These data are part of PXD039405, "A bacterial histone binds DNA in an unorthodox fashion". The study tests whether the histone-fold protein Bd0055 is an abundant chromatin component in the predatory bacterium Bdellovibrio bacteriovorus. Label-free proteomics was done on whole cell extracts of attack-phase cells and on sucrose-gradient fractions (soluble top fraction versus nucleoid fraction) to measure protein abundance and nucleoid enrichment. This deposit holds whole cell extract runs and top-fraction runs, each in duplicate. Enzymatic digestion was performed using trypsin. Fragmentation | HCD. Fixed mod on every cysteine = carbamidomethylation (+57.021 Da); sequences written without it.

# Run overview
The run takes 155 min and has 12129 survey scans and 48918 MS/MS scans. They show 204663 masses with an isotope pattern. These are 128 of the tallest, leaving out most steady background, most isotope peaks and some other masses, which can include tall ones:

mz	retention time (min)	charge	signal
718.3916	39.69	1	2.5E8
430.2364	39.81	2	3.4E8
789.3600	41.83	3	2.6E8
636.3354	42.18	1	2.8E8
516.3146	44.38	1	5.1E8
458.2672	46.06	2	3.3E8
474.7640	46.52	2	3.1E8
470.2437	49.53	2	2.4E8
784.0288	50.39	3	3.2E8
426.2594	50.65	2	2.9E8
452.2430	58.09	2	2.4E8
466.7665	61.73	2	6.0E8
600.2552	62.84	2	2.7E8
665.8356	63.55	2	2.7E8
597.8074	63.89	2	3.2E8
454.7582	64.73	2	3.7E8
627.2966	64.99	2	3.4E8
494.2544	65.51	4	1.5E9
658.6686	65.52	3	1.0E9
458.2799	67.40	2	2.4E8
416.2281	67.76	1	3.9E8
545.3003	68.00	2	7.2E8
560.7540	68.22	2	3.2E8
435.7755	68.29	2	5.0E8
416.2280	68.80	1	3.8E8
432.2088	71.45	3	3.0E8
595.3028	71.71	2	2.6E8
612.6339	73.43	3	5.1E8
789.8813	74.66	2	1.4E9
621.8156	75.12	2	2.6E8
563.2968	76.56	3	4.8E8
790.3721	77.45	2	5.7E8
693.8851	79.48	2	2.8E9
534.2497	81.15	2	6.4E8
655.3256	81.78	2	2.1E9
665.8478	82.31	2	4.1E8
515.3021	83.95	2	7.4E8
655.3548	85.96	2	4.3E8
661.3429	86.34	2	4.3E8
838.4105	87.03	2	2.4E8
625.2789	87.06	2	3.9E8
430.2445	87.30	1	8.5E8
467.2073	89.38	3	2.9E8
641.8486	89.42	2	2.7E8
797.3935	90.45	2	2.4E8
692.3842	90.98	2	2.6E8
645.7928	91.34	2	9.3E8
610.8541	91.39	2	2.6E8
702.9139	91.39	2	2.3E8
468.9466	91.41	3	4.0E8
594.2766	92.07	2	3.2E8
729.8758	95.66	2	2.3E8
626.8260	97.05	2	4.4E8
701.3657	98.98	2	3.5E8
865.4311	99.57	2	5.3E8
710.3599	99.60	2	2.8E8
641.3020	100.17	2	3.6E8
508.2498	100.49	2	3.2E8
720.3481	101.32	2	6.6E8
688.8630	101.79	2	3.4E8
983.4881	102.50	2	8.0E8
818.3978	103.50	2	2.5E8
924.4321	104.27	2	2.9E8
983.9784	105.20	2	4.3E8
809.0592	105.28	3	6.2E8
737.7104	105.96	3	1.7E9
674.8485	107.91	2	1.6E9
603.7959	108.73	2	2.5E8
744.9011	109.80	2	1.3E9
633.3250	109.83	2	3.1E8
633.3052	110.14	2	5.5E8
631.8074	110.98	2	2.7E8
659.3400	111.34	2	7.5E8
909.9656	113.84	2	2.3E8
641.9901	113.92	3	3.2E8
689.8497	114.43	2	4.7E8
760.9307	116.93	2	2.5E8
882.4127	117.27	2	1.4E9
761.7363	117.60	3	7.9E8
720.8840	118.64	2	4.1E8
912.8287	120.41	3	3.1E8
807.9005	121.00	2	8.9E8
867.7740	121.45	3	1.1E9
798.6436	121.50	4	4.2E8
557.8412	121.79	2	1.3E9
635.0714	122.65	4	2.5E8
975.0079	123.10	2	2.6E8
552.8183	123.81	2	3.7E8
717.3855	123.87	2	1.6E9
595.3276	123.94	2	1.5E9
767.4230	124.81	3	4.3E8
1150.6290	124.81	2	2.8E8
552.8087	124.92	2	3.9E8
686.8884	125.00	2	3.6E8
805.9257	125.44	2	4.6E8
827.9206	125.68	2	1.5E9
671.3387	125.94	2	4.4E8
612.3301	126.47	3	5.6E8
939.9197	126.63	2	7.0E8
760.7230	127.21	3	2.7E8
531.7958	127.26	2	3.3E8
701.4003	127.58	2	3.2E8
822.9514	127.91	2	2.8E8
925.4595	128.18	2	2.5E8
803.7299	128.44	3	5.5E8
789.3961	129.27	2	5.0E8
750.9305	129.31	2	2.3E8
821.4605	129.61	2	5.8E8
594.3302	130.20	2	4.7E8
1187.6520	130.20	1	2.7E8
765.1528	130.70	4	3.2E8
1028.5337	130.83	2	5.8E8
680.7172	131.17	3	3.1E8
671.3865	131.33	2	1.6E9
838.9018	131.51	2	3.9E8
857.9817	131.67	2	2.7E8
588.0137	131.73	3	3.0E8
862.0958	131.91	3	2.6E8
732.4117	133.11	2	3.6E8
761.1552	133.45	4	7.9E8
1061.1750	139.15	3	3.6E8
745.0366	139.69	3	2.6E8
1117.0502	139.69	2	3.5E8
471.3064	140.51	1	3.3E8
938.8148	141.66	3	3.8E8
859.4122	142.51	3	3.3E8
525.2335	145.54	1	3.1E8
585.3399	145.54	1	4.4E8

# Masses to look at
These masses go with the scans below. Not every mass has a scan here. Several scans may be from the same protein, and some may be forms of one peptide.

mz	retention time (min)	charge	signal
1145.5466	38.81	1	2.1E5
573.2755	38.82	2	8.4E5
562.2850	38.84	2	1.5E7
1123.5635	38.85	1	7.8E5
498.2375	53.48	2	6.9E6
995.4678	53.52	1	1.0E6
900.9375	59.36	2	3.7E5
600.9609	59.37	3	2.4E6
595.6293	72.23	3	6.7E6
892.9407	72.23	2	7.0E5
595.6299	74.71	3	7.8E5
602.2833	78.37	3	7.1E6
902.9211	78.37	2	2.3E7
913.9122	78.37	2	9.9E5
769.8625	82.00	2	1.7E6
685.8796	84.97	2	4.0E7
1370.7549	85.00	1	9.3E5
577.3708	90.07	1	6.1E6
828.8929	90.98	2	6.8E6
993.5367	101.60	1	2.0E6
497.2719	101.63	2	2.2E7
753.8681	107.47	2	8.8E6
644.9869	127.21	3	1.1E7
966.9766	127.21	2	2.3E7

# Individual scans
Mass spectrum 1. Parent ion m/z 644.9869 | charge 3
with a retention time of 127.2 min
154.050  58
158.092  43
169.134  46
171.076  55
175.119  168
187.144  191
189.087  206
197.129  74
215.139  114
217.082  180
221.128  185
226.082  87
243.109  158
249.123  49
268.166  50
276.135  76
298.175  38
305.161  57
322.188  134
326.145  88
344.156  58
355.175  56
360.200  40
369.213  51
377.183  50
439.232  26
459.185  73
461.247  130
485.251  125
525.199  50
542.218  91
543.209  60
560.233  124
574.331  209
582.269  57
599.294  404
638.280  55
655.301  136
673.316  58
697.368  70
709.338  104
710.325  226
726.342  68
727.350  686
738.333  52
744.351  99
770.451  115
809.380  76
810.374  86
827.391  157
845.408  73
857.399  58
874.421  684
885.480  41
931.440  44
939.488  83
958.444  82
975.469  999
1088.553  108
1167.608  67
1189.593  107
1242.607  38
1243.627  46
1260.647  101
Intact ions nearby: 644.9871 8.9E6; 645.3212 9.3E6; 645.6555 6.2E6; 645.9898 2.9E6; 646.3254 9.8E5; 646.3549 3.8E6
Shortlist:
1. SENQTLATITFQNYFR [0.99]
Annotated peaks: 175.119 -> y1 | 322.188 -> y2 | 485.251 -> y3 | 599.294 -> y4 | 727.350 -> y5 | 874.421 -> y6 | 975.469 -> y7 | 1088.553 -> y8 | 1189.593 -> y9 | 1260.647 -> y10 | 217.082 -> b2 | 459.185 -> b4 | 560.233 -> b5 | 673.316 -> b6 | 744.351 -> b7 | 845.408 -> b8 | 158.092 -> y1-NH3 | 305.161 -> y2-NH3 | 582.269 -> y4-NH3 | 710.325 -> y5-NH3 | 857.399 -> y6-NH3 | 958.444 -> y7-NH3 | 542.218 -> b5-H2O | 543.209 -> b5-NH3 | 655.301 -> b6-H2O | 726.342 -> b7-H2O | 827.391 -> b8-H2O | 189.087 -> a2 | 187.144 -> int TL-CO | 197.129 -> int TL-H2O | 215.139 -> int TL | 221.128 -> int TF-CO | 243.109 -> int NQ | 249.123 -> int TF | 276.135 -> int FQ | 326.145 -> int NQT-H2O | 344.156 -> int NQT | 377.183 -> int TFQ

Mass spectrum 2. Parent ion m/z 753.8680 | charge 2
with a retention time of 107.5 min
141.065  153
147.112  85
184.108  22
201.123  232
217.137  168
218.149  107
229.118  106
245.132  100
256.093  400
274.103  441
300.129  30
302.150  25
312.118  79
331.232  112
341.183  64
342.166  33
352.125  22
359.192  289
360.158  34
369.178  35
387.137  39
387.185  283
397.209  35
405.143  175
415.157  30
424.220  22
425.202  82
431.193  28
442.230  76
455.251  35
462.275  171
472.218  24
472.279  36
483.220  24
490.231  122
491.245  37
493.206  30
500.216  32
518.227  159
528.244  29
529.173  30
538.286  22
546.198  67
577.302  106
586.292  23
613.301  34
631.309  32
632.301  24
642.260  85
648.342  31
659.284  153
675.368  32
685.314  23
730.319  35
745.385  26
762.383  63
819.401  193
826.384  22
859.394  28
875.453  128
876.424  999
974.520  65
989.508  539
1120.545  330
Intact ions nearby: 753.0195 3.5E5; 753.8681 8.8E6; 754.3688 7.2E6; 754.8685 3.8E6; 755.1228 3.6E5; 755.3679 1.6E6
Shortlist:
1. GTDIMLGGNADMLAK [0.99]
Annotated peaks: 147.112 -> y1 | 218.149 -> y2 | 331.232 -> y3 | 462.275 -> y4 | 577.302 -> y5 | 648.342 -> y6 | 762.383 -> y7 | 819.401 -> y8 | 876.424 -> y9 | 989.508 -> y10 | 1120.545 -> y11 | 274.103 -> b3 | 387.185 -> b4 | 518.227 -> b5 | 631.309 -> b6 | 859.394 -> b9 | 201.123 -> y2-NH3 | 141.065 -> b2-H2O | 256.093 -> b3-H2O | 369.178 -> b4-H2O | 500.216 -> b5-H2O | 613.301 -> b6-H2O | 359.192 -> a4 | 490.231 -> a5 | 217.137 -> int IM-CO | 229.118 -> int DI | 245.132 -> int IM | 300.129 -> int GGNA | 302.150 -> int MLG | 360.158 -> int DIM | 431.193 -> int ADML

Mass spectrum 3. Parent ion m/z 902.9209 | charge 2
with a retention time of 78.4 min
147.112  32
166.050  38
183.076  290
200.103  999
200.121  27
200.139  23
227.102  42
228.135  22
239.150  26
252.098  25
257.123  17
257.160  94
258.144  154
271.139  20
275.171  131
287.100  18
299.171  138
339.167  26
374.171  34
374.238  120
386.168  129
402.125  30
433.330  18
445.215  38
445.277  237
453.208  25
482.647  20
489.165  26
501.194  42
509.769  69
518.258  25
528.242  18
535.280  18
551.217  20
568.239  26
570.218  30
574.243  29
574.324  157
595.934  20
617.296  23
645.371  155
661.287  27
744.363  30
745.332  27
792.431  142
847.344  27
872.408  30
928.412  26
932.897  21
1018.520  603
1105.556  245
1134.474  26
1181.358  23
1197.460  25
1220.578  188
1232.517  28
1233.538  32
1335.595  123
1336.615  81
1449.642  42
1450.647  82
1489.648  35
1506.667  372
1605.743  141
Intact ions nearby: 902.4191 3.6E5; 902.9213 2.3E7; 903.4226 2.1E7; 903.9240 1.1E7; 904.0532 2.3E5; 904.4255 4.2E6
Shortlist:
1. AQVGNDDSPEFAEAVQK [0.99]
Annotated peaks: 147.112 -> y1 | 275.171 -> y2 | 374.238 -> y3 | 445.277 -> y4 | 574.324 -> y5 | 792.431 -> y7 | 1018.520 -> y9 | 509.769 -> y9++ | 1105.556 -> y10 | 1220.578 -> y11 | 1335.595 -> y12 | 1449.642 -> y13 | 1506.667 -> y14 | 1605.743 -> y15 | 200.103 -> b2 | 299.171 -> b3 | 257.160 -> y2-H2O | 258.144 -> y2-NH3 | 1489.648 -> y14-NH3 | 745.332 -> y14-NH3++ | 183.076 -> b2-NH3 | 339.167 -> b4-NH3 | 453.208 -> b5-NH3 | 568.239 -> b6-NH3 | 200.139 -> int QV-CO | 227.102 -> int PE | 228.135 -> int QV | 271.139 -> int VGN | 287.100 -> int GND | 374.171 -> int PEF | 386.168 -> int VGND | 402.125 -> int GNDD

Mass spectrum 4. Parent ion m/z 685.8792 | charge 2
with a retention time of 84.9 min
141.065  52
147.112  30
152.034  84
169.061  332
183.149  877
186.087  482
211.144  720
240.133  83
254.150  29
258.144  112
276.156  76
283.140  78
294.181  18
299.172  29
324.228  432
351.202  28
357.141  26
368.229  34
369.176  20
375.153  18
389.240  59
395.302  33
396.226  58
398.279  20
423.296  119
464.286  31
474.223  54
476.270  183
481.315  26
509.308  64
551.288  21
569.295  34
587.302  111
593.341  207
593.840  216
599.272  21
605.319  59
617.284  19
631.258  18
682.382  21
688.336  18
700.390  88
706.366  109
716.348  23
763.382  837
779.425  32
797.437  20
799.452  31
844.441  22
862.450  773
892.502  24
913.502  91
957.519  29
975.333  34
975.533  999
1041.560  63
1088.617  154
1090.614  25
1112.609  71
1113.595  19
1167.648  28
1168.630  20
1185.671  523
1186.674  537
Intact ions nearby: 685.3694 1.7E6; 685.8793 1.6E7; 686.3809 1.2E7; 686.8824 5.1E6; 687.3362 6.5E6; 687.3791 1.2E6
Shortlist:
1. GQPILVGTESIEK [0.99]
Annotated peaks: 147.112 -> y1 | 276.156 -> y2 | 389.240 -> y3 | 476.270 -> y4 | 605.319 -> y5 | 706.366 -> y6 | 763.382 -> y7 | 862.450 -> y8 | 975.533 -> y9 | 1088.617 -> y10 | 1185.671 -> y11 | 593.341 -> y11++ | 186.087 -> b2 | 283.140 -> b3 | 396.226 -> b4 | 509.308 -> b5 | 258.144 -> y2-H2O | 587.302 -> y5-H2O | 844.441 -> y8-H2O | 957.519 -> y9-H2O | 1167.648 -> y11-H2O | 169.061 -> b2-NH3 | 368.229 -> a4 | 481.315 -> a5 | 183.149 -> int PI-CO | 211.144 -> int PI | 324.228 -> int PIL | 375.153 -> int GTES | 423.296 -> int PILV | 593.840 -> y11++ iso1 | 1186.674 -> y11 iso1

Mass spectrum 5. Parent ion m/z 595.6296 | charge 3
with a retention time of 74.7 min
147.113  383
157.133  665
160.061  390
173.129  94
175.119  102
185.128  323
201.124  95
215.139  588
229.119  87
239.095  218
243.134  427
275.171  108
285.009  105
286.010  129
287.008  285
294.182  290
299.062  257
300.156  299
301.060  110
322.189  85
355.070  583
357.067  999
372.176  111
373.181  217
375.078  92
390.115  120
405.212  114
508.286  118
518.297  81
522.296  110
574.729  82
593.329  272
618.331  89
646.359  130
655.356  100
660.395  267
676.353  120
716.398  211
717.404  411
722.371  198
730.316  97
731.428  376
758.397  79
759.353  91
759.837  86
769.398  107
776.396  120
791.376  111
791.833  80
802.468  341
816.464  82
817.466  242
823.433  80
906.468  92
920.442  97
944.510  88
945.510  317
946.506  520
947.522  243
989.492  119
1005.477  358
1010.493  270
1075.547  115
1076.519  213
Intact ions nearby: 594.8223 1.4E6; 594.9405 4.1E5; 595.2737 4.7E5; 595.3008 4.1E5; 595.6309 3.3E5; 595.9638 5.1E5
Shortlist:
1. KLSGMTGTADTEAVEFK [0.90]
Annotated peaks: 147.113 -> y1 | 294.182 -> y2 | 522.296 -> y4 | 593.329 -> y5 | 722.371 -> y6 | 618.331 -> b6 | 776.396 -> b8 | 405.212 -> y3-H2O | 920.442 -> y8-H2O | 758.397 -> b8-H2O

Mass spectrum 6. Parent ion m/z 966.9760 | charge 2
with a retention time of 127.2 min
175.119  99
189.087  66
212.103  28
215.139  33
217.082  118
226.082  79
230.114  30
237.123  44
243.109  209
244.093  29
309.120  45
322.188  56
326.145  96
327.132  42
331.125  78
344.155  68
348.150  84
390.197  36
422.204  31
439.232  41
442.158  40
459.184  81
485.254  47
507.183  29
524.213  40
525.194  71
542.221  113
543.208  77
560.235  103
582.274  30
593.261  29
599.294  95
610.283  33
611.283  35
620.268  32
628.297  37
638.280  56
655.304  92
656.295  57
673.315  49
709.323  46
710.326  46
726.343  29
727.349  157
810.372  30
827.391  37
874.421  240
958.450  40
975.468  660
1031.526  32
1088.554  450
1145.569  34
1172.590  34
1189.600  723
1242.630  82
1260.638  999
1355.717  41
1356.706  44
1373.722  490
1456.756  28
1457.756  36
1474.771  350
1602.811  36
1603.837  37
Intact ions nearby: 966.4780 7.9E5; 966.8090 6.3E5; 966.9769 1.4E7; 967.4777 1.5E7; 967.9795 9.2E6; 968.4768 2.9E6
Same neutral mass as scan 1, at another charge and at about the same time. Recurring here: that scan's y3, y4, y5, y6, y7, y8, y9 and y10.
Shortlist:
1. SENQTLATITFQNYFR [0.99]
Annotated peaks: 175.119 -> y1 | 322.188 -> y2 | 485.254 -> y3 | 599.294 -> y4 | 727.349 -> y5 | 874.421 -> y6 | 975.468 -> y7 | 1088.554 -> y8 | 1189.600 -> y9 | 1260.638 -> y10 | 1373.722 -> y11 | 1474.771 -> y12 | 217.082 -> b2 | 331.125 -> b3 | 459.184 -> b4 | 560.235 -> b5 | 673.315 -> b6 | 710.326 -> y5-NH3 | 1242.630 -> y10-H2O | 1355.717 -> y11-H2O | 1356.706 -> y11-NH3 | 1456.756 -> y12-H2O | 1457.756 -> y12-NH3 | 442.158 -> b4-NH3 | 542.221 -> b5-H2O | 543.208 -> b5-NH3 | 655.304 -> b6-H2O | 656.295 -> b6-NH3 | 726.343 -> b7-H2O | 827.391 -> b8-H2O | 189.087 -> a2 | 212.103 -> int QT-H2O | 215.139 -> int TL | 226.082 -> int EN-H2O | 230.114 -> int QT | 243.109 -> int NQ | 244.093 -> int EN | 326.145 -> int NQT-H2O | 344.155 -> int NQT

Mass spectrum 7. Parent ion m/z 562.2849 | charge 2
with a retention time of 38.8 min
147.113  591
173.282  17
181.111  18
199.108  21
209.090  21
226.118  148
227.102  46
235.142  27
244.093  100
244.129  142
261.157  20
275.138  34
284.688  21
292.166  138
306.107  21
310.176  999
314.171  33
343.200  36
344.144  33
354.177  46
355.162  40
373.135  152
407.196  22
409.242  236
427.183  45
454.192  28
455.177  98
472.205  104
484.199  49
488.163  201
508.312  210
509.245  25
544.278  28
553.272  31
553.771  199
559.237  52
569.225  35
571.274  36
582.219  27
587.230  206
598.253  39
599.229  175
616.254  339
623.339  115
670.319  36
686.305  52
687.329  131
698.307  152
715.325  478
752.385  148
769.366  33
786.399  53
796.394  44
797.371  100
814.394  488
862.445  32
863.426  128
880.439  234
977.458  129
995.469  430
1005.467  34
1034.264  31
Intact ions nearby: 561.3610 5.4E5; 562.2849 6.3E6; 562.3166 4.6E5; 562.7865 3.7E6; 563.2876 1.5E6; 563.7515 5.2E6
Shortlist:
1. KDQEDVVYK [0.99]
Annotated peaks: 147.113 -> y1 | 310.176 -> y2 | 409.242 -> y3 | 508.312 -> y4 | 623.339 -> y5 | 752.385 -> y6 | 880.439 -> y7 | 995.469 -> y8 | 244.129 -> b2 | 616.254 -> b5 | 715.325 -> b6 | 814.394 -> b7 | 977.458 -> b8 | 292.166 -> y2-H2O | 226.118 -> b2-H2O | 227.102 -> b2-NH3 | 354.177 -> b3-H2O | 355.162 -> b3-NH3 | 484.199 -> b4-NH3 | 598.253 -> b5-H2O | 599.229 -> b5-NH3 | 797.371 -> b7-NH3 | 687.329 -> a6 | 786.399 -> a7 | 553.771 -> p-NH3++ | 244.093 -> int DQ | 314.171 -> int DVV | 344.144 -> int EDV | 373.135 -> int DQE | 472.205 -> int QEDV | 488.163 -> int DQED

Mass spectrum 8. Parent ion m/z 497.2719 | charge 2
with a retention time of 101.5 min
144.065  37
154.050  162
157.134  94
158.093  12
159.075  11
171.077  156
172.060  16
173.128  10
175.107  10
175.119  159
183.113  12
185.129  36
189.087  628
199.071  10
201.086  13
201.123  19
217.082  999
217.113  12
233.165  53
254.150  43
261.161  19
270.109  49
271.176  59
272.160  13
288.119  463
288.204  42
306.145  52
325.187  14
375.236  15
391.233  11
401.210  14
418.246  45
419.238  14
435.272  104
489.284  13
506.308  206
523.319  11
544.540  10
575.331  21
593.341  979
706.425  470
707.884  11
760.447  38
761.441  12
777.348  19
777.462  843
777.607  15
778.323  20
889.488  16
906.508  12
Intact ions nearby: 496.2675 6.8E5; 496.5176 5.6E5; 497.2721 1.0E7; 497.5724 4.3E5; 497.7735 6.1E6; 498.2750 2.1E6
Shortlist:
1. SEALSAFLR [0.99]
Annotated peaks: 175.119 -> y1 | 288.204 -> y2 | 435.272 -> y3 | 506.308 -> y4 | 593.341 -> y5 | 706.425 -> y6 | 777.462 -> y7 | 906.508 -> y8 | 217.082 -> b2 | 288.119 -> b3 | 158.093 -> y1-NH3 | 271.176 -> y2-NH3 | 418.246 -> y3-NH3 | 489.284 -> y4-NH3 | 575.331 -> y5-H2O | 199.071 -> b2-H2O | 270.109 -> b3-H2O | 189.087 -> a2 | 157.134 -> int AL-CO | 159.075 -> int SA | 173.128 -> int LS-CO | 183.113 -> int LS-H2O | 185.129 -> int AL | 201.086 -> int EA | 201.123 -> int LS | 233.165 -> int FL-CO | 254.150 -> int ALS-H2O | 261.161 -> int FL | 272.160 -> int ALS | 306.145 -> int SAF

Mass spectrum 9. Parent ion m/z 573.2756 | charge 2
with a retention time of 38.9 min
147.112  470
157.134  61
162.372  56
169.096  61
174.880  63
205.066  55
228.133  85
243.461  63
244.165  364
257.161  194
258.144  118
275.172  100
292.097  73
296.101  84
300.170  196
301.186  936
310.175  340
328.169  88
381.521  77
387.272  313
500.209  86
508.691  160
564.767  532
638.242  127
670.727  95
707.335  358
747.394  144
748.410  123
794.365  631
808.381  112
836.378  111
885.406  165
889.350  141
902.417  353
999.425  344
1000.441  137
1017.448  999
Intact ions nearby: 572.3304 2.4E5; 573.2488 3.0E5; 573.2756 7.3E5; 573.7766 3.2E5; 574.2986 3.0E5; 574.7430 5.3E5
Relative to scan 7, this peptide measures about 21.98 Da heavier. Shared peaks include that scan's y1 and y2. Moved by the same mass: that scan's b5 to 638.242, b7 to 836.378, b8 to 999.425, y7 to 902.417, y8 to 1017.448.
Shortlist:
1. KDQEDVVYK with a sodium ion in place of a proton (+21.982 Da); the site is not settled [0.90]
Annotated peaks: 147.112 -> y1 | 310.175 -> y2 | 902.417 -> y7 | 1017.448 -> y8 | 638.242 -> b5 | 836.378 -> b7 | 999.425 -> b8 | 885.406 -> y7-NH3 | 1000.441 -> y8-NH3 | 808.381 -> a7 | 564.767 -> p-NH3++

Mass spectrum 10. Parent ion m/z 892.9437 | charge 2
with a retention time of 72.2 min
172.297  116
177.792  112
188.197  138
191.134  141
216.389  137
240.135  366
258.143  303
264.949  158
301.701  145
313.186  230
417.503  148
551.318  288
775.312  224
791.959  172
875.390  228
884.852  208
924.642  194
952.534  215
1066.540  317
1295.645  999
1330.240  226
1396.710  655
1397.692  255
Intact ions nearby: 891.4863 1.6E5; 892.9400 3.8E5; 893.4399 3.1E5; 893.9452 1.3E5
Shortlist:
1. LSGMTGTADTEAVEFKK [0.90]
Annotated peaks: 551.318 -> y4 | 1066.540 -> y9 | 1295.645 -> y12 | 258.143 -> b3 | 240.135 -> b3-H2O

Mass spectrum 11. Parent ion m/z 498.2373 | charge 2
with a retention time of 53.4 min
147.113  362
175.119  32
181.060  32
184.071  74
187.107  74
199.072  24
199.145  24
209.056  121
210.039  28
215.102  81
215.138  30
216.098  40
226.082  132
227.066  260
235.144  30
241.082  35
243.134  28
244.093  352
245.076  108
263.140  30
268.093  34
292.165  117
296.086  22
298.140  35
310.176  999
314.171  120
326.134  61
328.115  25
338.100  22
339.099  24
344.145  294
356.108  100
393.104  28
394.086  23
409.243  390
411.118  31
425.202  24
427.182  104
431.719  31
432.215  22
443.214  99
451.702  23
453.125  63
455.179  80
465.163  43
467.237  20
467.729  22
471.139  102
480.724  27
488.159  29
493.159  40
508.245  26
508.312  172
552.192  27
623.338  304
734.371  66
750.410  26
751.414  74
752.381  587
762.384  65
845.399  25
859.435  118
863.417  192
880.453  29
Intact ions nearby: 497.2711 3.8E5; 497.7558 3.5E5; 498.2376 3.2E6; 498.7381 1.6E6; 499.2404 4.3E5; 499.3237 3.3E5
Relative to scan 7, this peptide measures about 128.10 Da lighter. The peaks in common include that scan's y1, y2, y3, y4, y5 and y6. Shifted by that mass: that scan's b5 to 488.159 (b4 here).
Shortlist:
1. DQEDVVYK [0.99]
Annotated peaks: 147.113 -> y1 | 310.176 -> y2 | 409.243 -> y3 | 508.312 -> y4 | 623.338 -> y5 | 752.381 -> y6 | 244.093 -> b2 | 488.159 -> b4 | 292.165 -> y2-H2O | 734.371 -> y6-H2O | 863.417 -> y7-NH3 | 431.719 -> y7-H2O++ | 432.215 -> y7-NH3++ | 226.082 -> b2-H2O | 227.066 -> b2-NH3 | 356.108 -> b3-NH3 | 471.139 -> b4-NH3 | 216.098 -> a2 | 187.107 -> int DV-CO | 199.145 -> int VV | 215.102 -> int DV | 235.144 -> int VY-CO | 245.076 -> int ED | 263.140 -> int VY | 314.171 -> int DVV | 326.134 -> int EDV-H2O | 344.145 -> int EDV | 443.214 -> int EDVV

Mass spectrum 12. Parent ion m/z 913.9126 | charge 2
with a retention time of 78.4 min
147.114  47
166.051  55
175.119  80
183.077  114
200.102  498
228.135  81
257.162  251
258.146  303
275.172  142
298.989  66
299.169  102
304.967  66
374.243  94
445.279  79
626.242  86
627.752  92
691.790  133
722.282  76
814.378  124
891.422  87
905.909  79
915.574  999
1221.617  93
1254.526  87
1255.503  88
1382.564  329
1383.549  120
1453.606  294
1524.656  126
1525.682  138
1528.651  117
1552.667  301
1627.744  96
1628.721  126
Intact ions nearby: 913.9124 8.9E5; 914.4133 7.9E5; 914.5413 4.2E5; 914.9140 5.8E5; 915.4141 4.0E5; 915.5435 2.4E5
Shortlist:
1. AQVGNDDSPEFAEAVQK and a sodium ion in place of a proton (+21.982 Da), position not fixed by the fragments [0.40]
Annotated peaks: 147.114 -> y1 | 275.172 -> y2 | 374.243 -> y3 | 445.279 -> y4 | 1528.651 -> y14 | 1627.744 -> y15 | 814.378 -> y15++ | 200.102 -> b2 | 299.169 -> b3 | 722.282 -> b7 | 1382.564 -> b13 | 1453.606 -> b14 | 1552.667 -> b15 | 257.162 -> y2-H2O | 258.146 -> y2-NH3 | 183.077 -> b2-NH3 | 228.135 -> int QV

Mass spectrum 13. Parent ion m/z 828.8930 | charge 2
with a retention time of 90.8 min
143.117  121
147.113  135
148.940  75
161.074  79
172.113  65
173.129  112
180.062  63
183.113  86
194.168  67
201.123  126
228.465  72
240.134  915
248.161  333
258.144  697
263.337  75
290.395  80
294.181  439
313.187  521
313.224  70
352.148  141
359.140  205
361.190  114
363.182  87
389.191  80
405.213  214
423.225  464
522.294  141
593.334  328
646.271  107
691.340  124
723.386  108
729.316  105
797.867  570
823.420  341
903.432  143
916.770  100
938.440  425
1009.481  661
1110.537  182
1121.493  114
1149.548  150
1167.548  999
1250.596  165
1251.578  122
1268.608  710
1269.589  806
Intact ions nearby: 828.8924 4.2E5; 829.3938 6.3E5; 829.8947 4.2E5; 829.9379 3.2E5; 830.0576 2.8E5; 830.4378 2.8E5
Compared with scan 5, the neutral mass is about 128.10 Da lighter. The peaks in common include scan 5's y1, y2, y4 and y5.
Shortlist:
1. LSGMTGTADTEAVEFK [0.99]
Annotated peaks: 147.113 -> y1 | 294.181 -> y2 | 423.225 -> y3 | 522.294 -> y4 | 593.334 -> y5 | 823.420 -> y7 | 938.440 -> y8 | 1009.481 -> y9 | 1110.537 -> y10 | 1167.548 -> y11 | 1268.608 -> y12 | 201.123 -> b2 | 258.144 -> b3 | 389.191 -> b4 | 405.213 -> y3-H2O | 1149.548 -> y11-H2O | 1250.596 -> y12-H2O | 1251.578 -> y12-NH3 | 183.113 -> b2-H2O | 240.134 -> b3-H2O | 173.129 -> a2 | 361.190 -> a4

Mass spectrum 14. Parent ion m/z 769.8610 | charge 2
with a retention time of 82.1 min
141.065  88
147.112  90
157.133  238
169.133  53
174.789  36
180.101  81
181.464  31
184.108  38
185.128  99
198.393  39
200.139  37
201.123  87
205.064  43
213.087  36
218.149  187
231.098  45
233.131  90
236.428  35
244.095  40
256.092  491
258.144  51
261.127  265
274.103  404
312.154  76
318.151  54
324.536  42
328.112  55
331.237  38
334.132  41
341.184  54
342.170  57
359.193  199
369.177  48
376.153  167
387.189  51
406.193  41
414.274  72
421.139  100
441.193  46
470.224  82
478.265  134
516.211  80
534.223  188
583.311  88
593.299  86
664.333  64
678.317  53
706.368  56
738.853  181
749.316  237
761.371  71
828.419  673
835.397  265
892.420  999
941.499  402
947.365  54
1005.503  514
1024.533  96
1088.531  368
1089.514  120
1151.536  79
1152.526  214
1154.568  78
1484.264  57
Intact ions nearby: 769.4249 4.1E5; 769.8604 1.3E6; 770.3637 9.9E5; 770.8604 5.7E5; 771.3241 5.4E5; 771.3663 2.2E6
Compared with scan 2, this peptide measures about 31.99 Da heavier. Recurring here: scan 2's b3, b4, y1, y2 and y3. Moved by the same mass: scan 2's y11 to 1152.526.
Shortlist:
1. GTDIM[Oxidation]LGGNADM[Oxidation]LAK [0.99]
Annotated peaks: 147.112 -> y1 | 218.149 -> y2 | 331.237 -> y3 | 478.265 -> y4 | 593.299 -> y5 | 664.333 -> y6 | 835.397 -> y8 | 892.420 -> y9 | 1005.503 -> y10 | 1152.526 -> y11 | 274.103 -> b3 | 387.189 -> b4 | 534.223 -> b5 | 200.139 -> y2-H2O | 201.123 -> y2-NH3 | 414.274 -> y4-CH4SO | 828.419 -> y9-CH4SO | 941.499 -> y10-CH4SO | 141.065 -> b2-H2O | 256.092 -> b3-H2O | 369.177 -> b4-H2O | 470.224 -> b5-CH4SO | 516.211 -> b5-H2O | 583.311 -> b6-CH4SO | 359.193 -> a4 | 157.133 -> int LA-CO | 185.128 -> int LA | 233.131 -> int IM[Oxidation]-CO | 261.127 -> int IM[Oxidation] | 376.153 -> int DIM[Oxidation]

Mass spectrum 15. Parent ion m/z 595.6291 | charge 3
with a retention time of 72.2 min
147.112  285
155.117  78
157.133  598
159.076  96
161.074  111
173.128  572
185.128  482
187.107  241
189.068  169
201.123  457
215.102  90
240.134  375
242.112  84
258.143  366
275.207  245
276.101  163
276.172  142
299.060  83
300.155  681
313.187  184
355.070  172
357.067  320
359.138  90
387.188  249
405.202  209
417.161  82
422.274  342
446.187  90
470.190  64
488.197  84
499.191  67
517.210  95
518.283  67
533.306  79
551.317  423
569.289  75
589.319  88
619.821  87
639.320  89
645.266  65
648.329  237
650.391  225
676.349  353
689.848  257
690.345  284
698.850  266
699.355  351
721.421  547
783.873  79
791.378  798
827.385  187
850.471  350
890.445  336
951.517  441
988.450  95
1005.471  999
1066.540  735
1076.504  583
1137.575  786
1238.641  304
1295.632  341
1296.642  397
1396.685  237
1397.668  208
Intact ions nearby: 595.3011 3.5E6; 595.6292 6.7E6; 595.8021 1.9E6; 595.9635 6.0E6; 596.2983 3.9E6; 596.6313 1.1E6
Same neutral mass as scan 10, in a different charge state and at about the same time. Shared peaks include that scan's b3, y4, y9 and y12.
Shortlist:
1. LSGMTGTADTEAVEFKK [0.99]
Annotated peaks: 147.112 -> y1 | 275.207 -> y2 | 422.274 -> y3 | 551.317 -> y4 | 650.391 -> y5 | 721.421 -> y6 | 850.471 -> y7 | 951.517 -> y8 | 1066.540 -> y9 | 1137.575 -> y10 | 569.289 -> y10++ | 1238.641 -> y11 | 619.821 -> y11++ | 1295.632 -> y12 | 648.329 -> y12++ | 1396.685 -> y13 | 698.850 -> y13++ | 201.123 -> b2 | 258.143 -> b3 | 533.306 -> y4-H2O | 639.320 -> y12-H2O++ | 689.848 -> y13-H2O++ | 690.345 -> y13-NH3++ | 783.873 -> y15-H2O++ | 827.385 -> y16-H2O++ | 240.134 -> b3-H2O | 173.128 -> a2 | 159.076 -> int TG | 161.074 -> int GM-CO | 189.068 -> int GM | 276.101 -> int SGM | 276.172 -> int FK | 417.161 -> int ADTE | 699.355 -> y13++ iso1 | 1296.642 -> y12 iso1
Another precursor seems to contribute: LADVDSAIEEK (2+, m/z 595.30): 185.128 -> b2 | 300.155 -> b3 | 518.283 -> y4 | 589.319 -> y5 | 676.349 -> y6 | 791.378 -> y7 | 890.445 -> y8 | 1005.471 -> y9 | 1076.504 -> y10

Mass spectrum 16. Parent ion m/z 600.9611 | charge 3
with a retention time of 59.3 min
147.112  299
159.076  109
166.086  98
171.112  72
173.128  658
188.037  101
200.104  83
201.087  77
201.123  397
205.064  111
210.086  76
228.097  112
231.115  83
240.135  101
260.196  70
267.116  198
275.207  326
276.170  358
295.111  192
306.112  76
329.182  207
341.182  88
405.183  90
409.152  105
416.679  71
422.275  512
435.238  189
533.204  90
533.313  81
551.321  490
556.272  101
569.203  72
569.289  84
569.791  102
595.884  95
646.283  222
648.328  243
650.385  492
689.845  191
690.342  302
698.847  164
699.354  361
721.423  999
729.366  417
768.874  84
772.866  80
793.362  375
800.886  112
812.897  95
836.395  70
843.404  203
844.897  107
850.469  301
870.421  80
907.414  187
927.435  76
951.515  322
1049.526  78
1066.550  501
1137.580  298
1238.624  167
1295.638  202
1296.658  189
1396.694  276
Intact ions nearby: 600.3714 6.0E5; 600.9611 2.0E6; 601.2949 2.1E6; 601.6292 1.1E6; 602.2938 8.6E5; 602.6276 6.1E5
Compared with scan 10, this peptide measures about 15.99 Da heavier. Recurring here: scan 10's y4, y9 and y12.
Shortlist:
1. LSGM[Oxidation]TGTADTEAVEFKK [0.99]
Annotated peaks: 147.112 -> y1 | 275.207 -> y2 | 422.275 -> y3 | 551.321 -> y4 | 650.385 -> y5 | 721.423 -> y6 | 850.469 -> y7 | 951.515 -> y8 | 1066.550 -> y9 | 1137.580 -> y10 | 569.289 -> y10++ | 1238.624 -> y11 | 1295.638 -> y12 | 648.328 -> y12++ | 1396.694 -> y13 | 698.847 -> y13++ | 800.886 -> y15++ | 201.123 -> b2 | 405.183 -> b4 | 533.313 -> y4-H2O | 1049.526 -> y9-NH3 | 689.845 -> y13-H2O++ | 690.342 -> y13-NH3++ | 768.874 -> y15-CH4SO++ | 240.135 -> b3-H2O | 341.182 -> b4-CH4SO | 646.283 -> b7-H2O | 173.128 -> a2 | 159.076 -> int TG | 171.112 -> int AV | 201.087 -> int EA | 205.064 -> int GM[Oxidation] | 276.170 -> int FK | 306.112 -> int GM[Oxidation]T | 569.791 -> y10++ iso1

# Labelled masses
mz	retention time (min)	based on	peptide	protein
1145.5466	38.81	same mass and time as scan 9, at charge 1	KDQEDVVYK, carrying a sodium ion in place of a proton (+21.982 Da) at an undetermined site	secA
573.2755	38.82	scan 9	KDQEDVVYK and a sodium ion in place of a proton (+21.982 Da), position not fixed by the fragments	secA
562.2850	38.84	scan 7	KDQEDVVYK	secA
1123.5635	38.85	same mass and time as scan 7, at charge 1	KDQEDVVYK	secA
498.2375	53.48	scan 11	DQEDVVYK	secA
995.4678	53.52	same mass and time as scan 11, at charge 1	DQEDVVYK	secA
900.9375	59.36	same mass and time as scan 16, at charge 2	LSGM[Oxidation]TGTADTEAVEFKK	secA
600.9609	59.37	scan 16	LSGM[Oxidation]TGTADTEAVEFKK	secA
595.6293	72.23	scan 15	LSGMTGTADTEAVEFKK	secA
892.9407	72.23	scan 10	LSGMTGTADTEAVEFKK	secA
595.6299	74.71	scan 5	KLSGMTGTADTEAVEFK	secA
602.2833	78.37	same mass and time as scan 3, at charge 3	AQVGNDDSPEFAEAVQK	secA
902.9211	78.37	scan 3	AQVGNDDSPEFAEAVQK	secA
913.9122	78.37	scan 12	AQVGNDDSPEFAEAVQK plus a sodium ion in place of a proton (+21.982 Da), site not determined (only a guess)	secA, if the peptide is right
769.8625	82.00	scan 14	GTDIM[Oxidation]LGGNADM[Oxidation]LAK	secA
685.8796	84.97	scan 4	GQPILVGTESIEK	secA
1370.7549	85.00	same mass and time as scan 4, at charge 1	GQPILVGTESIEK	secA
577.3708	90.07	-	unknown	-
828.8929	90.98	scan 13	LSGMTGTADTEAVEFK	secA
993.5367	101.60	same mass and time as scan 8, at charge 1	SEALSAFLR	secA
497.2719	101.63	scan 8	SEALSAFLR	secA
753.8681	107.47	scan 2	GTDIMLGGNADMLAK	secA
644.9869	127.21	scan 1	SENQTLATITFQNYFR	secA
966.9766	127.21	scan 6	SENQTLATITFQNYFR	secA

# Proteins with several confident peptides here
- Scans 1, 2, 3, 4, 5, 6, 7, 8, 9, 10, 11, 13, 14, 15 and 16: 10 peptides of Protein translocase subunit SecA (secA, Q6MR29). These scans cover residues 349-364, 368-385, 403-411, 431-452 and 492-523 of its 889 residues. Scan 12 may belong here too.